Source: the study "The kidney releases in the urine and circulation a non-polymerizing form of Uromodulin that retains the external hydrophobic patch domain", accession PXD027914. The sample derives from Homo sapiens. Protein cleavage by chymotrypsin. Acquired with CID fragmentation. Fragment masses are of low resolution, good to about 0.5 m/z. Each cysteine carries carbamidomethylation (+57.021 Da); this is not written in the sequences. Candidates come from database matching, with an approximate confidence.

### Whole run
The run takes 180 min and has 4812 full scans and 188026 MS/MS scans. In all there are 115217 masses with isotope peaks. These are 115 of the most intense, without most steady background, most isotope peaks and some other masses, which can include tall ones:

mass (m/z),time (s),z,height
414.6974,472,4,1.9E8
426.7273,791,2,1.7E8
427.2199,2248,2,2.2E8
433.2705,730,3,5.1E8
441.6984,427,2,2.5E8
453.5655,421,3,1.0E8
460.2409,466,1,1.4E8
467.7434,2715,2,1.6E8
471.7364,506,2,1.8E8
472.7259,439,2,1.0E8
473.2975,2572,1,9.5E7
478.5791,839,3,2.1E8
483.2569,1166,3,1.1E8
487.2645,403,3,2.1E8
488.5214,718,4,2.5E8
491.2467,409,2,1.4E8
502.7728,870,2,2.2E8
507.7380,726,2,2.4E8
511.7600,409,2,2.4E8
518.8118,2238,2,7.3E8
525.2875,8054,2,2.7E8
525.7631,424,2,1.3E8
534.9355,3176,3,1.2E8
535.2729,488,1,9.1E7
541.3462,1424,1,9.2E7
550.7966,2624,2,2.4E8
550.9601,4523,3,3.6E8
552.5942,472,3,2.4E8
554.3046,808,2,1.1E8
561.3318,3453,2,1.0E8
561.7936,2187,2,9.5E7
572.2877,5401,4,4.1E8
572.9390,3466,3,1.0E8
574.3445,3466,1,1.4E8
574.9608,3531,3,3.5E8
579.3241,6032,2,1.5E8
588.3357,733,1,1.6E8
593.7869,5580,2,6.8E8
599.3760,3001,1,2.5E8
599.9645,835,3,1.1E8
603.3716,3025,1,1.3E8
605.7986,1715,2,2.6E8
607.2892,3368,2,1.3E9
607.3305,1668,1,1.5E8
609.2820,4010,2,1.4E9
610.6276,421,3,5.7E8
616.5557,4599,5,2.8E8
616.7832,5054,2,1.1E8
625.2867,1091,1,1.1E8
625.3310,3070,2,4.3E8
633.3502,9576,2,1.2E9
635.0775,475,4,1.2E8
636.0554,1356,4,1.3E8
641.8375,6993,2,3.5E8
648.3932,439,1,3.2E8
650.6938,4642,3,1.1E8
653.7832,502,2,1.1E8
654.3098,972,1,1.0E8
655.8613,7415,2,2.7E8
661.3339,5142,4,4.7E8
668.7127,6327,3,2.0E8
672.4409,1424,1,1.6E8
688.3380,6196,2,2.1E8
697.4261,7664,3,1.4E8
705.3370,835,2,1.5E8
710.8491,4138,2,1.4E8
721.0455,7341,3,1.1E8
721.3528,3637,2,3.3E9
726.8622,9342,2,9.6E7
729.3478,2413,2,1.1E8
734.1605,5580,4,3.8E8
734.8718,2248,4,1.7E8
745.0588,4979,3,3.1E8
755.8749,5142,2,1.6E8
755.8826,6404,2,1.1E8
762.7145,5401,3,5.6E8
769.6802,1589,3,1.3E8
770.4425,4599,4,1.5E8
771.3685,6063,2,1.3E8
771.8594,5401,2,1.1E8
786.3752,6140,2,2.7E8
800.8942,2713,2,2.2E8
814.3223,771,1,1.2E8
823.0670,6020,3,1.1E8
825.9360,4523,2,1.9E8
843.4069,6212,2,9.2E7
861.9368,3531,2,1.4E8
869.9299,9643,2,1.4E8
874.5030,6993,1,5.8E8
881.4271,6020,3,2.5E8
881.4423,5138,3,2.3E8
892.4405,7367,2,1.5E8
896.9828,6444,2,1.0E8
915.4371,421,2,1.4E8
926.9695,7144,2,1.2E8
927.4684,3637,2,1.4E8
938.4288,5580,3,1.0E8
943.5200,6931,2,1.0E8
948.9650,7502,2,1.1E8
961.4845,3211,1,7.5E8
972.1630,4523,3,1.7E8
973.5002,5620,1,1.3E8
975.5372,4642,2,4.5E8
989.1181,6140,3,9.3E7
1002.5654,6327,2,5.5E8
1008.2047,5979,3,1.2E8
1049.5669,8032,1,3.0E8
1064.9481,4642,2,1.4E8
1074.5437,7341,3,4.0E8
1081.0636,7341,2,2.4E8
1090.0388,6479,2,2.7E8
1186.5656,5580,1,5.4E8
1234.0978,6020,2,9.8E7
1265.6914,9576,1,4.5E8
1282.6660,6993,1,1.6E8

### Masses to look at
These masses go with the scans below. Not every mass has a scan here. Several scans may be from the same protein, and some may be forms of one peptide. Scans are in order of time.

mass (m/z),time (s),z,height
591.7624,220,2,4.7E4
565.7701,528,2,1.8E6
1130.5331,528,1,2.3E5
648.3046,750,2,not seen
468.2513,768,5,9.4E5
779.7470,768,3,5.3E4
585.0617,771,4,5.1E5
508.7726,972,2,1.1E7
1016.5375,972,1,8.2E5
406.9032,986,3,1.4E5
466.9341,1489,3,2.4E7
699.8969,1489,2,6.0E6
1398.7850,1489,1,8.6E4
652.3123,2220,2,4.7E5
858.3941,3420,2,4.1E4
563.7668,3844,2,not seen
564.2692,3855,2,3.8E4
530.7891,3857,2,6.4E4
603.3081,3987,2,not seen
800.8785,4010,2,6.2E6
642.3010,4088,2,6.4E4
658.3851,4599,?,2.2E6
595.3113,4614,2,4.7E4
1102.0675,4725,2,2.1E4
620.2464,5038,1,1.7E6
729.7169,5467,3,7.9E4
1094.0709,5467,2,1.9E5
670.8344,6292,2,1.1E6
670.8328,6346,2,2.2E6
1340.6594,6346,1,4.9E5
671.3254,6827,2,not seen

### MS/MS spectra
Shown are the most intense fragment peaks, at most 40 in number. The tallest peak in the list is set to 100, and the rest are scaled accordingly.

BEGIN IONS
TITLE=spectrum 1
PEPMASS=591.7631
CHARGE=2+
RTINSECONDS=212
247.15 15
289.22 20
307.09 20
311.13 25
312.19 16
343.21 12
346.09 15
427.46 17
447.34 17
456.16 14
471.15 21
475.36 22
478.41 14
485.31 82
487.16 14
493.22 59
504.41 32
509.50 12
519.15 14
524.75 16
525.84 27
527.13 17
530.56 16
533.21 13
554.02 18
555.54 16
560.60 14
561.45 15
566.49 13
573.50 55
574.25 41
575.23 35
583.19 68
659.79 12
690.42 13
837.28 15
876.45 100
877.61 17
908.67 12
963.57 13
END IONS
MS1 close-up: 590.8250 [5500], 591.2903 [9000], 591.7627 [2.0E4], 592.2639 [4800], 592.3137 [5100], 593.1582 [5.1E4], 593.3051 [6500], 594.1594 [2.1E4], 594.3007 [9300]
Sequences that fit:
1) SCRASQSVSSN (very strong)
Fragment annotation:
ion	m/z
y3	307.09
y5	493.22
b4	475.36
b6	690.42
b8	876.45
b9	963.57
y3-H2O	289.22
a4	447.34
precursor-H2O(2+)	583.19
b8 13C	877.61

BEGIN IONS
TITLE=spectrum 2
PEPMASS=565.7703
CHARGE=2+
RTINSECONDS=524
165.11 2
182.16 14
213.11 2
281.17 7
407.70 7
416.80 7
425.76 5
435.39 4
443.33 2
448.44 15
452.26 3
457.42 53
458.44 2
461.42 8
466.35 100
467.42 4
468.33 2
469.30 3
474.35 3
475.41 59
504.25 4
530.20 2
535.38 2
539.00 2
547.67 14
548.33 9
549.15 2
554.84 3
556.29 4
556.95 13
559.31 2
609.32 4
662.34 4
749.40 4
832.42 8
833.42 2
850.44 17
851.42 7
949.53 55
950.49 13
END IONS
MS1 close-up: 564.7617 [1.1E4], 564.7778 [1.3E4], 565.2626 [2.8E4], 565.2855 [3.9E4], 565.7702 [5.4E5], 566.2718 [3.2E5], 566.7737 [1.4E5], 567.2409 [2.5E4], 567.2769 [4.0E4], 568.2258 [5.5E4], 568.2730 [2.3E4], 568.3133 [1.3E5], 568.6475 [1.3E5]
Sequences that fit:
1) TRDTSTSTVY (very strong)
Fragment annotation:
ion	m/z
y1	182.16
y2	281.17
y4	469.30
b4	474.35
b6	662.34
b7	749.40
b8	850.44
b9	949.53
b9(2+)	475.41
y1-NH3	165.11
y4-NH3	452.26
b8-H2O	832.42
b9-H2O(2+)	466.35
precursor-H2O(2+)	556.95
b8 13C	851.42
b9 13C	950.49

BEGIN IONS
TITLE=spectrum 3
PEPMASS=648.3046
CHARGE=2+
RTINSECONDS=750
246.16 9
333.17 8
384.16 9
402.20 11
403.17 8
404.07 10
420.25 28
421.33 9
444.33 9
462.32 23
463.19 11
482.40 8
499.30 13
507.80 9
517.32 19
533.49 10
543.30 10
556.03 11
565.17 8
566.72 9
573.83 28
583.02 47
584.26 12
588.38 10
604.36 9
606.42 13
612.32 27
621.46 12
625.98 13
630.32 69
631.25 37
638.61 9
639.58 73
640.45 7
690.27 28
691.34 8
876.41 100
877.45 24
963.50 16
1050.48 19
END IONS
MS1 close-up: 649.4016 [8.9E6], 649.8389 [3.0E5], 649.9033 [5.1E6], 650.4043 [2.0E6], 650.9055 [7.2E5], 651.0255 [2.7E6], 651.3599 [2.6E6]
Relative to scan 1, the neutral mass is about 113.08 Da heavier. Shared peaks include scan 1's b6, b8 and b9. Moved by the same mass: scan 1's y3 to 420.25 (y4 here), y5 to 606.42 (y6 here).
Sequences that fit:
1) SCRASQSVSSNL (very strong)
Fragment annotation:
ion	m/z
y2	246.16
y3	333.17
y4	420.25
y6	606.42
b3	404.07
b6	690.27
b8	876.41
b9	963.50
b9(2+)	482.40
b10	1050.48
b11(2+)	583.02
y4-H2O	402.20
precursor-H2O(2+)	639.58
y4 13C	421.33
b6 13C	691.34
b8 13C	877.45

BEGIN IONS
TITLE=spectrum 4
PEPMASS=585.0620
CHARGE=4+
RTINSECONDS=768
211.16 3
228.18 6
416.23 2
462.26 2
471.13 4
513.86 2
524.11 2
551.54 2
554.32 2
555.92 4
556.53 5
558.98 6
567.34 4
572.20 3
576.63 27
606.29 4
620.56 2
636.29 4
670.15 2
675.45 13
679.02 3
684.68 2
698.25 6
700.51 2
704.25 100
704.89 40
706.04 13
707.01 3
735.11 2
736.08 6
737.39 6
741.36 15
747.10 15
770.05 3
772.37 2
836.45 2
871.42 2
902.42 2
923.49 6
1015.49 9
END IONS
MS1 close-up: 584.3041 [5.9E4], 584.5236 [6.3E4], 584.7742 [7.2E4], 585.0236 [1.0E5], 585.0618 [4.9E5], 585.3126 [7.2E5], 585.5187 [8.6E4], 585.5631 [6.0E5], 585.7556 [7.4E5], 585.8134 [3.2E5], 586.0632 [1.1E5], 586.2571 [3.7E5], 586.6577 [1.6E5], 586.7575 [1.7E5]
Sequences that fit:
1) VQSGAEVKKPGASVKVSCKASGY (very strong)
Fragment annotation:
ion	m/z
y7	772.37
y8	871.42
y14(3+)	471.13
y15(2+)	770.05
y16(3+)	556.53
y20(3+)	675.45
y21(3+)	704.25
y22(3+)	747.10
b2	228.18
b6	572.20
b12(2+)	576.63
b2-NH3	211.16
b6-H2O	554.32

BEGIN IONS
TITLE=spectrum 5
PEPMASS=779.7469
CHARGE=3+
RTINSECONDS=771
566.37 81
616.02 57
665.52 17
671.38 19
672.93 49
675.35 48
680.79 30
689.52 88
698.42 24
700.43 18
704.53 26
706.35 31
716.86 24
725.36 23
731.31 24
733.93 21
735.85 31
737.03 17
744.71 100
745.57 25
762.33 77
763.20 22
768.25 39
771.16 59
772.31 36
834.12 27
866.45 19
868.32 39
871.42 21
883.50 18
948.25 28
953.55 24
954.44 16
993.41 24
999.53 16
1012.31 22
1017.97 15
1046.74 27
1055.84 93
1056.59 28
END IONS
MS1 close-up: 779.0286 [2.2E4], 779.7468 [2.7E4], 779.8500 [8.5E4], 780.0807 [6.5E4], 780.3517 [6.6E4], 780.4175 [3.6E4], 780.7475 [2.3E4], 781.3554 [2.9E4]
Sequences that fit:
1) VQSGAEVKKPGASVKVSCKASGY (strong)
Fragment annotation:
ion	m/z
y8	871.42
y9	999.53
y14(2+)	706.35
y16(2+)	834.12
y17(2+)	883.50
y18(2+)	948.25
y20(2+)	1012.31
y20(3+)	675.35
y21(2+)	1055.84
b7	671.38
b15(2+)	733.93

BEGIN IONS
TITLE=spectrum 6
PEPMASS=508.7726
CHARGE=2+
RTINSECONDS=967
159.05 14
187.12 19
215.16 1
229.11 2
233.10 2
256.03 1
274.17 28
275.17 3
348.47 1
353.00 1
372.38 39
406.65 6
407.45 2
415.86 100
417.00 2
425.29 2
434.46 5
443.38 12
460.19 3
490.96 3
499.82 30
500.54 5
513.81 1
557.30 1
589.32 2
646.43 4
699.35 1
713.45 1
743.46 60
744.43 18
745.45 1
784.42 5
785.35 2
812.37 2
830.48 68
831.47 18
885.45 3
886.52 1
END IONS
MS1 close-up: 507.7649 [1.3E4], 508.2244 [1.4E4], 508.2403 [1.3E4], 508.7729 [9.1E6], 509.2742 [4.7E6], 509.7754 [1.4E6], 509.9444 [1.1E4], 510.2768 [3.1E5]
Sequences that fit:
1) SVSPGERATL (very strong)
Fragment annotation:
ion	m/z
y2	233.10
y4	460.19
y5	589.32
y6	646.43
y7	743.46
y7(2+)	372.38
y8	830.48
y8(2+)	415.86
b2	187.12
b3	274.17
b6	557.30
b8	784.42
b9	885.45
a2	159.05
b9(2+) or y4-NH3	443.38
precursor-H2O(2+)	499.82
y7 13C	744.43
b8 13C	785.35
y8 13C	831.47
b9 13C	886.52

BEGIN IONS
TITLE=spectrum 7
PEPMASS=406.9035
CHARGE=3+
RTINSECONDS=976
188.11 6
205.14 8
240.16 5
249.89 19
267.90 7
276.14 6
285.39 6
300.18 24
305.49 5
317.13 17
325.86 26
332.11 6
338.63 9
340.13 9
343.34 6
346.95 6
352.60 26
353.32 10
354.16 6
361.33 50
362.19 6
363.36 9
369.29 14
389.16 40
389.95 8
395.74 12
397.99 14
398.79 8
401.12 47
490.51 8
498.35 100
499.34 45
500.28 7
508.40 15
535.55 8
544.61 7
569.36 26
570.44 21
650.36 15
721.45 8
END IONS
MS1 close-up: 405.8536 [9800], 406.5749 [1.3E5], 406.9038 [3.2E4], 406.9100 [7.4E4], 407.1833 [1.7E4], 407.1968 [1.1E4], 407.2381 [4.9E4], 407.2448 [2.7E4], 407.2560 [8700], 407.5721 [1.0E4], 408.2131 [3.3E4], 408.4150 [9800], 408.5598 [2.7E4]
Sequences that fit:
1) (-17.03)-QQKPGQAPRLL (very strong)
Fragment annotation:
ion	m/z
y4	498.35
y4(2+)	249.89
y5	569.36
y5(2+)	285.39
y9(2+)	490.51
b2	240.16
b6	650.36
b7	721.45
b7(2+)	361.33
b10(3+)	363.36
b6-NH3(2+) or b6-H2O(2+)	317.13
b6(2+) or b9(3+)	325.86
y4 13C	499.34

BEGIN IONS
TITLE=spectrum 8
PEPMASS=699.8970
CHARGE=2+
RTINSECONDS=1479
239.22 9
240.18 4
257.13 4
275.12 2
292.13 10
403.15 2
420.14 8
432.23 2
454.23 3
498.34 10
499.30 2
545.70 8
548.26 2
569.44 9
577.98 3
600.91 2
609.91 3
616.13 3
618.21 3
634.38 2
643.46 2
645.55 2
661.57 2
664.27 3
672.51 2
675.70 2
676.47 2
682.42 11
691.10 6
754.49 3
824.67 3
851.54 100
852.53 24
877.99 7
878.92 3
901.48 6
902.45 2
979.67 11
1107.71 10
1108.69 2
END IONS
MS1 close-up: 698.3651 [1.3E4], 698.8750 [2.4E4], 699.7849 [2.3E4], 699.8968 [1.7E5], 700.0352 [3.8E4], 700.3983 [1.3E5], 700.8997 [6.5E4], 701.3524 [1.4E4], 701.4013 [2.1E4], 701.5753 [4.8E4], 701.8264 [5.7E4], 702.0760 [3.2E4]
Compared with scan 7, this peptide measures about 180.09 Da heavier. Shared peaks include scan 7's y4 and y5. Moved by the same mass: that scan's b2 to 420.14 (b3 here), b7 to 901.48 (b8 here).
Sequences that fit:
1) YQQKPGQAPRLL (very strong)
Fragment annotation:
ion	m/z
y4	498.34
y5	569.44
y7	754.49
y8	851.54
y9	979.67
y10	1107.71
b2	292.13
b3	420.14
b4	548.26
b8	901.48
b10(2+)	577.98
b2-NH3	275.12
b3-NH3	403.15
precursor-H2O(2+)	691.10
y4 13C	499.30
y8 13C	852.53
b8 13C	902.45
y10 13C	1108.69

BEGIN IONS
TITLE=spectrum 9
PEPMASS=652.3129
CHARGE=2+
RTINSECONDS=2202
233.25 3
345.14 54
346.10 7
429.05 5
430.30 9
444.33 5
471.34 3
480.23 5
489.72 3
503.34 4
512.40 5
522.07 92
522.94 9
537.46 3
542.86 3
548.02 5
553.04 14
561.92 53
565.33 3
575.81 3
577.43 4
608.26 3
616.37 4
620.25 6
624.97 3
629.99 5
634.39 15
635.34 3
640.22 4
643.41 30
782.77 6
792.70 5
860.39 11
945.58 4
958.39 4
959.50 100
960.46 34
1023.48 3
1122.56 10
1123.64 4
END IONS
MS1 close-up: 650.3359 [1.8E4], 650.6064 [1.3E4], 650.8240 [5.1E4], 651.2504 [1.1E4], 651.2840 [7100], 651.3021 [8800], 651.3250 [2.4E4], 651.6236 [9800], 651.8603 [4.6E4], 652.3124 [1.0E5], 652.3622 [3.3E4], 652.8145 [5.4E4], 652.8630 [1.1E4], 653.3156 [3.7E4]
Sequences that fit:
1) SLRSEDTAVYY (very strong)
Fragment annotation:
ion	m/z
y2	345.14
y5	616.37
b9	959.50
b10	1122.56
b10(2+)	561.92
y7 or b8	860.39
precursor-H2O(2+)	643.41
b9 13C	960.46
b10 13C	1123.64

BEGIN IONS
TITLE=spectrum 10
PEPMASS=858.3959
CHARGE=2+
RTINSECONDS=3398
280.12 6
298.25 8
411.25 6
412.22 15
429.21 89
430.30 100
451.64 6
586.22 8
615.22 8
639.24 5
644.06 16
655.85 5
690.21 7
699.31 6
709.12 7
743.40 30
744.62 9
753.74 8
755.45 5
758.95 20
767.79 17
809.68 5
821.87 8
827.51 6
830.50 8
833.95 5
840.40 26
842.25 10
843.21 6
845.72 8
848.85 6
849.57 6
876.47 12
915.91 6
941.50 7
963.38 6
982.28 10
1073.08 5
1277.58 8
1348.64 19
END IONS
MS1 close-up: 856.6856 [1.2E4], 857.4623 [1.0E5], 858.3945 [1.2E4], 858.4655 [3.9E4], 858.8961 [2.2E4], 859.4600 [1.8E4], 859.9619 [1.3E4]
Relative to scan 3, this peptide measures about 420.18 Da heavier. Shared peaks include scan 3's b6, b8 and b9. Shifted by that mass: that scan's y4 to 840.40 (y7 here).
Sequences that fit:
1) SCRASQSVSSNLAWY (strong)
Fragment annotation:
ion	m/z
y7	840.40
b6	690.21
b8	876.47
b9	963.38
b12	1277.58
b13	1348.64
b14(2+)	767.79
b14-H2O(2+)	758.95
precursor-H2O(2+)	849.57

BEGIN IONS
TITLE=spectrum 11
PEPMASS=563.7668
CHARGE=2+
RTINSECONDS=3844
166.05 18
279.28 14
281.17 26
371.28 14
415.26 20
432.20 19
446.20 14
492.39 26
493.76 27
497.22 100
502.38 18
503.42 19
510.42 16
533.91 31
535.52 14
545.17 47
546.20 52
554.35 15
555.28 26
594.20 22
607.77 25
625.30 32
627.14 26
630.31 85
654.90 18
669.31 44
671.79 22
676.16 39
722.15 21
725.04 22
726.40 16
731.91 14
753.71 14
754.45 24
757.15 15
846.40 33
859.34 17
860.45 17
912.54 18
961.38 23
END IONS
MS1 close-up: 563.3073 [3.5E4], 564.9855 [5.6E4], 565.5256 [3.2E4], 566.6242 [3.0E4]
Sequences that fit:
1) TISSLQSEDF (very strong)
Fragment annotation:
ion	m/z
y1	166.05
y2	281.17
y4	497.22
y5	625.30
y8	912.54
b5	502.38
b6	630.31
b8	846.40
b9	961.38
b4-H2O	371.28

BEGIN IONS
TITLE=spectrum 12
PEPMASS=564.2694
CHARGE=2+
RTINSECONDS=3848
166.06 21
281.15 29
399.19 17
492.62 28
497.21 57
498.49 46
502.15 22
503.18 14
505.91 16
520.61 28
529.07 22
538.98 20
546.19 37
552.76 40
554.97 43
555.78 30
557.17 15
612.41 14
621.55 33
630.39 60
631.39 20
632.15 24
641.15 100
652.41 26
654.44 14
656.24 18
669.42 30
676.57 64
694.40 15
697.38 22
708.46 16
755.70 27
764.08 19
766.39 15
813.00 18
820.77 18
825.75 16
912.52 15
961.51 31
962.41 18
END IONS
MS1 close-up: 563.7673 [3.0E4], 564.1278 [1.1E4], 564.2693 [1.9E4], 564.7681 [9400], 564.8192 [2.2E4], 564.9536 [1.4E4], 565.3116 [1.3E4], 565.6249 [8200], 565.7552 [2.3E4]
Sequences that fit:
1) TISSLQSEDF isolated at M+1 (very strong)
Fragment annotation:
ion	m/z
y1	166.06
y2	281.15
y4	497.21
y8	912.52
b6	630.39
b9	961.51
b6-H2O	612.41
precursor-H2O(2+)	554.97
b6 13C	631.39
b9 13C	962.41

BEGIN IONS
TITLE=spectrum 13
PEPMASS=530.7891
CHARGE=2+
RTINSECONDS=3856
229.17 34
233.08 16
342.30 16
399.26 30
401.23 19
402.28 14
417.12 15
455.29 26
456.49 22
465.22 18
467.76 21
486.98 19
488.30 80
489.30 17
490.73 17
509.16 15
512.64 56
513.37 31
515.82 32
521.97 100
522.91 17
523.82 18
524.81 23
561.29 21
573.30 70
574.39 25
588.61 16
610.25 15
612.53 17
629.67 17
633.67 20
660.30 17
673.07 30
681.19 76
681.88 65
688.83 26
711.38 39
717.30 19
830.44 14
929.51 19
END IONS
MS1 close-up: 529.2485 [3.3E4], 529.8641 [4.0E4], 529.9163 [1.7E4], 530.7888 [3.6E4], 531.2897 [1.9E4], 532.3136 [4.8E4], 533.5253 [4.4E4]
Sequences that fit:
1) IVMTQSPATL (very strong)
Fragment annotation:
ion	m/z
y2	233.08
y4	401.23
y5	488.30
y7	717.30
b5	573.30
b6	660.30
b9	929.51
y8-H2O	830.44
precursor-H2O(2+)	521.97
y5 13C	489.30
b5 13C	574.39

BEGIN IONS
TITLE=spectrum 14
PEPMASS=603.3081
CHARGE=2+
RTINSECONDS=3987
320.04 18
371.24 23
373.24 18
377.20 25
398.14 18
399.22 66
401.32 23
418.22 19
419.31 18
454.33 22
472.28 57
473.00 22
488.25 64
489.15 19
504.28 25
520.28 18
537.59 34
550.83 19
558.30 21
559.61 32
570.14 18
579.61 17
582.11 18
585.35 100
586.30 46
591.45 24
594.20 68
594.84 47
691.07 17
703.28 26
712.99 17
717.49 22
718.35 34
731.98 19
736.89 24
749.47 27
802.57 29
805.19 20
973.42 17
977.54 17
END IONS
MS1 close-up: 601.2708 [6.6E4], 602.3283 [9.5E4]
Against scan 13, the neutral mass is about 145.04 Da heavier. The peaks in common include scan 13's y4, y5 and y7. Moved by the same mass: that scan's b5 to 718.35 (b6 here), b6 to 805.19 (b7 here).
Sequences that fit:
1) EIVM(+15.99)TQSPATL (moderate)
Fragment annotation:
ion	m/z
y4	401.32
y5	488.25
y7	717.49
b6	718.35
b7	805.19
b9	973.42
precursor-H2O(2+)	594.20

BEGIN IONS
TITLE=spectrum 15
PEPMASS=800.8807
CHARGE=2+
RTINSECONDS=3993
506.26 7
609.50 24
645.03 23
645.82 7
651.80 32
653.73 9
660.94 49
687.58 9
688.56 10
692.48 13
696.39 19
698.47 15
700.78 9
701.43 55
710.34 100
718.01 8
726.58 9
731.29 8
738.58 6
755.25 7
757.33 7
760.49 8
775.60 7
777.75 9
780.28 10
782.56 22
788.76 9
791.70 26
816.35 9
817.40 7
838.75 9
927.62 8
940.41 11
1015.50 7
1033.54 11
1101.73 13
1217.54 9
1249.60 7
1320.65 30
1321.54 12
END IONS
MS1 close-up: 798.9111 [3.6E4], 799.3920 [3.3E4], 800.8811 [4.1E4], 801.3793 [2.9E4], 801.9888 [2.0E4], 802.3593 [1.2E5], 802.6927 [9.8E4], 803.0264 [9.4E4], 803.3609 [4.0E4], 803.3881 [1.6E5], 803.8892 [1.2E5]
Sequences that fit:
1) MELSSLRSEDTAVY (strong)
Fragment annotation:
ion	m/z
y8	940.41
b9	1033.54
b11	1249.60
b12	1320.65
b12(2+)	660.94
b13(2+)	710.34
y13-H2O(2+)	726.58
b9-H2O	1015.50
precursor-H2O(2+)	791.70
b12 13C	1321.54

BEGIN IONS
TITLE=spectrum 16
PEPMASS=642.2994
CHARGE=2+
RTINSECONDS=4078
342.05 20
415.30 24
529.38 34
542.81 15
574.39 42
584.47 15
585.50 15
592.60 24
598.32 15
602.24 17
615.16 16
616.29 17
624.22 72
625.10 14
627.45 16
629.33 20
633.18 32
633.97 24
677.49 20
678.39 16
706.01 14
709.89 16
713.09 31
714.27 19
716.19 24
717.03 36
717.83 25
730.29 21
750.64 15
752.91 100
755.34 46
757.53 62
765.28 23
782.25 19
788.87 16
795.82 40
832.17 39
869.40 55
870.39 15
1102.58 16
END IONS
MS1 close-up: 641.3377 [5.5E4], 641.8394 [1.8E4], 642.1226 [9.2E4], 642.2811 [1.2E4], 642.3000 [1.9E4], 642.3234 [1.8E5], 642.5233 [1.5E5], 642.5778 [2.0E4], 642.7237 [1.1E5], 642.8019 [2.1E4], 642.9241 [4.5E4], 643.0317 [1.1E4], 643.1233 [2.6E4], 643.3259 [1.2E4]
Sequences that fit:
1) MGIINPSGGSTSY (strong)
Fragment annotation:
ion	m/z
y8	755.34
y9	869.40
b4	415.30
b5	529.38
b12	1102.58
precursor-H2O(2+)	633.18
y9 13C	870.39

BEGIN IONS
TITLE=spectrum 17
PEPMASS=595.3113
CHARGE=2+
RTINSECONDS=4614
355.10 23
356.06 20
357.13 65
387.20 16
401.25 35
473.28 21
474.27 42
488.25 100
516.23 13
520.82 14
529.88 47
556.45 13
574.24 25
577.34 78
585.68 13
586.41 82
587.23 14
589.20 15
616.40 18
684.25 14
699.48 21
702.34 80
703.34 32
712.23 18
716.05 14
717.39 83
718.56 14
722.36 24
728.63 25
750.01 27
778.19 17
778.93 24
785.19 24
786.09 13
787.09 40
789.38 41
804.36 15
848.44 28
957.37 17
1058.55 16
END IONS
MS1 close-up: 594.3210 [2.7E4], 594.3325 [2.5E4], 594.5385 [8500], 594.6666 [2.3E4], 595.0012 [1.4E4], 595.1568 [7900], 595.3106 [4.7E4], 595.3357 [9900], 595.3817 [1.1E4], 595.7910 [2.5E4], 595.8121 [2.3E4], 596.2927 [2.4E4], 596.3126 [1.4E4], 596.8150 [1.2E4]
Against scan 13, this peptide measures about 129.04 Da heavier. Recurring here: scan 13's y4, y5 and y7. Moved by the same mass: scan 13's b5 to 702.34 (b6 here), b6 to 789.38 (b7 here), b9 to 1058.55 (b10 here).
Sequences that fit:
1) EIVMTQSPATL (very strong)
Fragment annotation:
ion	m/z
y4	401.25
y5	488.25
y6	616.40
y7	717.39
y8	848.44
b4	473.28
b5	574.24
b6	702.34
b7	789.38
b9	957.37
b10	1058.55
b6-H2O	684.25
precursor-H2O(2+)	586.41
b6 13C	703.34
y7 13C	718.56

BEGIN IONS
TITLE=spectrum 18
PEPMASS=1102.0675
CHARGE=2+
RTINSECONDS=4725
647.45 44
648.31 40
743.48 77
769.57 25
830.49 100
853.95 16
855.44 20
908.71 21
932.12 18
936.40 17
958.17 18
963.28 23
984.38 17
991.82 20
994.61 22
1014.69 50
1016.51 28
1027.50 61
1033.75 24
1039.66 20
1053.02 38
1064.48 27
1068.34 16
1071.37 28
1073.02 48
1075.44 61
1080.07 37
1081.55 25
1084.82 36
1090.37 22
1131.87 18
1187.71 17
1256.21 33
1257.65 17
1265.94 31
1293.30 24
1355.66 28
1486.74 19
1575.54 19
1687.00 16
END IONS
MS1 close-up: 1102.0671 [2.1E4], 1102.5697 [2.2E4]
Sequences that fit: unassigned

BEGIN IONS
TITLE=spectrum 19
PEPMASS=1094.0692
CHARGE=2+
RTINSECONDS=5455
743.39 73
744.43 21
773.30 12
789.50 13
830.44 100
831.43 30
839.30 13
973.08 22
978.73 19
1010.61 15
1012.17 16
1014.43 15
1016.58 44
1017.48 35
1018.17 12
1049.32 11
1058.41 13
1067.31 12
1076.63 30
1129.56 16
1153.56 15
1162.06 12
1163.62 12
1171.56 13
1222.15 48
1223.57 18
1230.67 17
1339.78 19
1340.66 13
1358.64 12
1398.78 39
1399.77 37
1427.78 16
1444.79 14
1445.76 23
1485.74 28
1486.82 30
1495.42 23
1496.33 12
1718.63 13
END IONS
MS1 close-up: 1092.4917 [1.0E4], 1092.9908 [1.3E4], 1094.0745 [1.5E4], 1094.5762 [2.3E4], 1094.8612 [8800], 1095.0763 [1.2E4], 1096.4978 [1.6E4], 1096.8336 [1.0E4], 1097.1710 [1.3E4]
Against scan 17, the neutral mass is about 997.52 Da heavier. Recurring here: that scan's b7 and b10. Moved by the same mass: scan 17's y4 to 1398.78 (y14 here), y5 to 1485.74 (y15 here).
Sequences that fit:
1) EIVMTQSPATLSVSPGERATL (strong)
Fragment annotation:
ion	m/z
y7	743.39
y8	830.44
y10	1016.58
y11	1129.56
y12	1230.67
y14	1398.78
y15	1485.74
y19(2+)	973.08
b7	789.50
b10	1058.41
b11	1171.56
b14	1444.79
b11-H2O	1153.56
b13-H2O	1339.78
b14-NH3	1427.78
y7 13C	744.43
y8 13C	831.43
y10 13C	1017.48
y14 13C	1399.77
y15 13C	1486.82

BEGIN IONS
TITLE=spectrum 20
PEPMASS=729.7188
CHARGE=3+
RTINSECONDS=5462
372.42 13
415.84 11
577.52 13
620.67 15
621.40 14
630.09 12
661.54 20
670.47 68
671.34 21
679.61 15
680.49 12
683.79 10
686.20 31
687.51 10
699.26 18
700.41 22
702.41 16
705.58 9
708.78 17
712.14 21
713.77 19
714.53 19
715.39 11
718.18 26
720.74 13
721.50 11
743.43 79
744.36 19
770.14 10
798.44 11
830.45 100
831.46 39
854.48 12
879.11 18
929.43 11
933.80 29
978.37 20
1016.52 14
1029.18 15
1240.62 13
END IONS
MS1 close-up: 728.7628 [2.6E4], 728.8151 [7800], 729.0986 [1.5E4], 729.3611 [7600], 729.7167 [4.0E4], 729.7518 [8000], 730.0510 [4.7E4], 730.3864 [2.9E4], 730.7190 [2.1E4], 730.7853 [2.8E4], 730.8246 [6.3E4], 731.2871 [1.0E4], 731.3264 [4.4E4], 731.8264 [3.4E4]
The same neutral mass as scan 19, in a different charge state and at about the same time. The peaks in common include scan 19's y7, y8 and y10.
Sequences that fit:
1) EIVMTQSPATLSVSPGERATL (strong)
Fragment annotation:
ion	m/z
y7	743.43
y7(2+)	372.42
y8	830.45
y8(2+)	415.84
y9	929.43
y10	1016.52
b6	702.41
b12(2+)	630.09
b13(2+)	679.61
b19(2+)	978.37
b11-H2O(2+)	577.52
b12-H2O	1240.62
b13-H2O(2+)	670.47
y7 13C	744.36
y8 13C	831.46

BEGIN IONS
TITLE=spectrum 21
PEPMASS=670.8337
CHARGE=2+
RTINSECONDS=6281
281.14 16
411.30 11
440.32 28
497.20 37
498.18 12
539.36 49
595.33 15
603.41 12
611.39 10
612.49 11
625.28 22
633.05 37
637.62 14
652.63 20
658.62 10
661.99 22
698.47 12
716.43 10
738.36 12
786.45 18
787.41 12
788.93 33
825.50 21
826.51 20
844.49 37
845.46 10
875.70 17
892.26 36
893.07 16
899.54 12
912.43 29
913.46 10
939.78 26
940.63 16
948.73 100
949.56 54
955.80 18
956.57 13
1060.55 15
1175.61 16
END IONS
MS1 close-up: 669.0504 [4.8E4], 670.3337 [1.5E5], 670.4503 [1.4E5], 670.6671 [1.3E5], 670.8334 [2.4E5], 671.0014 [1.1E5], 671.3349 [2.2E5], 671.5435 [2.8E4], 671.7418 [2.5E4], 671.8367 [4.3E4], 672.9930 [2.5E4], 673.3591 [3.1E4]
Compared with scan 11, the neutral mass is about 214.13 Da heavier. Recurring here: scan 11's y2, y4, y5 and y8. Moved by the same mass: scan 11's b5 to 716.43 (b7 here), b6 to 844.49 (b8 here), b8 to 1060.55 (b10 here), b9 to 1175.61 (b11 here).
Sequences that fit:
1) TLTISSLQSEDF (very strong)
Fragment annotation:
ion	m/z
y2	281.14
y4	497.20
y5	625.28
y6	738.36
y7	825.50
y8	912.43
b6	603.41
b7	716.43
b8	844.49
b10	1060.55
b11	1175.61
b4-H2O	411.30
b7-H2O	698.47
precursor-H2O(2+)	661.99
y4 13C	498.18
b8 13C	845.46
y8 13C	913.46

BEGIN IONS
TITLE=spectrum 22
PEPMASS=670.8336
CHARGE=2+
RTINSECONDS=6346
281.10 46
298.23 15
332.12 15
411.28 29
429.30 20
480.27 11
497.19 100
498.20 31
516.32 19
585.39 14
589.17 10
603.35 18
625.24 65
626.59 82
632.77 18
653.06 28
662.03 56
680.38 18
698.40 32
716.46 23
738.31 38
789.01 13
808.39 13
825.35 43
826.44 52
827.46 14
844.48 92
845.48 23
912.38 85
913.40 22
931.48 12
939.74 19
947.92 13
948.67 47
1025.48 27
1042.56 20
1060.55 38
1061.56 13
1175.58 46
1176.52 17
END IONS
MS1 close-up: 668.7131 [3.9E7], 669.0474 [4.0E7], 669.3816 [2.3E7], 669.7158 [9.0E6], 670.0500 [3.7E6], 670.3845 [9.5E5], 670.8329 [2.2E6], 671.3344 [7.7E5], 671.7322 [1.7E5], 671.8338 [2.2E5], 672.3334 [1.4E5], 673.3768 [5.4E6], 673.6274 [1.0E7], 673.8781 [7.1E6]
The same precursor as scan 21. Shared peaks include scan 21's b10, b11, y2, y4, y5, y6, y7 and y8.
Sequences that fit:
1) TLTISSLQSEDF (very strong)
Fragment annotation:
ion	m/z
y2	281.10
y4	497.19
y5	625.24
y6	738.31
y7	825.35
y8	912.38
y9	1025.48
b4	429.30
b5	516.32
b6	603.35
b7	716.46
b8	844.48
b9	931.48
b10	1060.55
b11	1175.58
y7-NH3	808.39
b3-H2O	298.23
b4-H2O	411.28
b6-H2O	585.39
b7-H2O	698.40
b8-H2O	826.44
b10-H2O	1042.56
precursor-H2O(2+)	662.03
y4 13C	498.20
b8 13C	845.48
y8 13C	913.40
b10 13C	1061.56
b11 13C	1176.52

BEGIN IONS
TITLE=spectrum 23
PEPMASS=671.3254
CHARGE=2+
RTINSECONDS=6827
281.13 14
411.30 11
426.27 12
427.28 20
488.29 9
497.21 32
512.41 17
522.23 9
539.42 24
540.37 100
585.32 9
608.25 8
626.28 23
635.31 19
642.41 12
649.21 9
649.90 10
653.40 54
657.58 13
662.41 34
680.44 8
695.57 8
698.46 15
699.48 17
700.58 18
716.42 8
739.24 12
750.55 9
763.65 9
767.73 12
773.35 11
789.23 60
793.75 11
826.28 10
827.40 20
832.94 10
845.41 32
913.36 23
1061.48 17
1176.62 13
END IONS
Compared with scan 21, this peptide measures about 0.98 Da heavier. Shared peaks include scan 21's b7, y2 and y4.
Sequences that fit:
1) TLTISSLQ(+0.98)SEDF (very strong)
Fragment annotation:
ion	m/z
y2	281.13
y4	497.21
y5	626.28
y6	739.24
y7	826.28
y8	913.36
b7	716.42
b8	845.41
b10	1061.48
b11	1176.62
y5-H2O	608.25
b4-H2O	411.30
b6-H2O	585.32
b7-H2O	698.46
b8-H2O	827.40
a5	488.29
precursor-H2O(2+)	662.41

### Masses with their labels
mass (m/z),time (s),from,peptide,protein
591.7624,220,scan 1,SCRASQSVSSN,IGKV3-15 (or a close relative)
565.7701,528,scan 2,TRDTSTSTVY,IGHV1-46
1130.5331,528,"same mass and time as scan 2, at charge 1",TRDTSTSTVY,IGHV1-46
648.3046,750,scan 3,SCRASQSVSSNL,IGKV3-15 (or a close relative)
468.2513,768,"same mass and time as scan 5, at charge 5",VQSGAEVKKPGASVKVSCKASGY,IGHV1-46 (or a close relative)
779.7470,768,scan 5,VQSGAEVKKPGASVKVSCKASGY,IGHV1-46 (or a close relative)
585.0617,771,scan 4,VQSGAEVKKPGASVKVSCKASGY,IGHV1-46 (or a close relative)
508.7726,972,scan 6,SVSPGERATL,IGKV3-15 (or a close relative)
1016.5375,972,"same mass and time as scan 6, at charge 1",SVSPGERATL,IGKV3-15 (or a close relative)
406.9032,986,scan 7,(-17.03)-QQKPGQAPRLL,IGKV3-15 (or a close relative)
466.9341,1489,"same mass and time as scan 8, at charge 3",YQQKPGQAPRLL,IGKV3-15 (or a close relative)
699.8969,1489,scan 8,YQQKPGQAPRLL,IGKV3-15 (or a close relative)
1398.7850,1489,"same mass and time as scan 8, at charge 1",YQQKPGQAPRLL,IGKV3-15 (or a close relative)
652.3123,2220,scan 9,SLRSEDTAVYY,IGHV1-46 (or a close relative)
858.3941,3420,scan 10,SCRASQSVSSNLAWY,IGKV3-15 (or a close relative)
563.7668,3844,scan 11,TISSLQSEDF,IGKV3-15
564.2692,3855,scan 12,TISSLQSEDF isolated at M+1,IGKV3-15
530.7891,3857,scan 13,IVMTQSPATL,IGKV3-15 (or a close relative)
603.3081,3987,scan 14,EIVM(+15.99)TQSPATL (uncertain),"IGKV3-15 (or a close relative), if the peptide is right"
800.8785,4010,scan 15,MELSSLRSEDTAVY,IGHV1-46 (or a close relative)
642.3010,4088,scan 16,MGIINPSGGSTSY,IGHV1-46
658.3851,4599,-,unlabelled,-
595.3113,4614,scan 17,EIVMTQSPATL,IGKV3-15 (or a close relative)
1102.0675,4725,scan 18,unlabelled,-
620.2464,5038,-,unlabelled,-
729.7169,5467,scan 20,EIVMTQSPATLSVSPGERATL,IGKV3-15 (or a close relative)
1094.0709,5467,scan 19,EIVMTQSPATLSVSPGERATL,IGKV3-15 (or a close relative)
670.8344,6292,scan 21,TLTISSLQSEDF,IGKV3-15
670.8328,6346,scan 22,TLTISSLQSEDF,IGKV3-15
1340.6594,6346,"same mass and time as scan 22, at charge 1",TLTISSLQSEDF,IGKV3-15
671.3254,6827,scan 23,TLTISSLQ(+0.98)SEDF,IGKV3-15

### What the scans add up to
- Scans 1, 3, 6, 7, 8, 10, 11, 12, 13, 17, 19, 20, 21, 22 and 23: 11 peptides of Immunoglobulin kappa variable 3-15 (IGKV3-15, P01624). These scans cover residues 21-67 and 92-103 of its 115 residues. 9 of the peptides could also come from a close relative. Scan 14 may belong here too.
- Scans 2, 4, 5, 9, 15 and 16: 5 peptides of Immunoglobulin heavy variable 1-46 (IGHV1-46, P01743). These scans cover residues 24-46, 67-79 and 90-114 of its 117 residues. 3 of the peptides could also come from a close relative.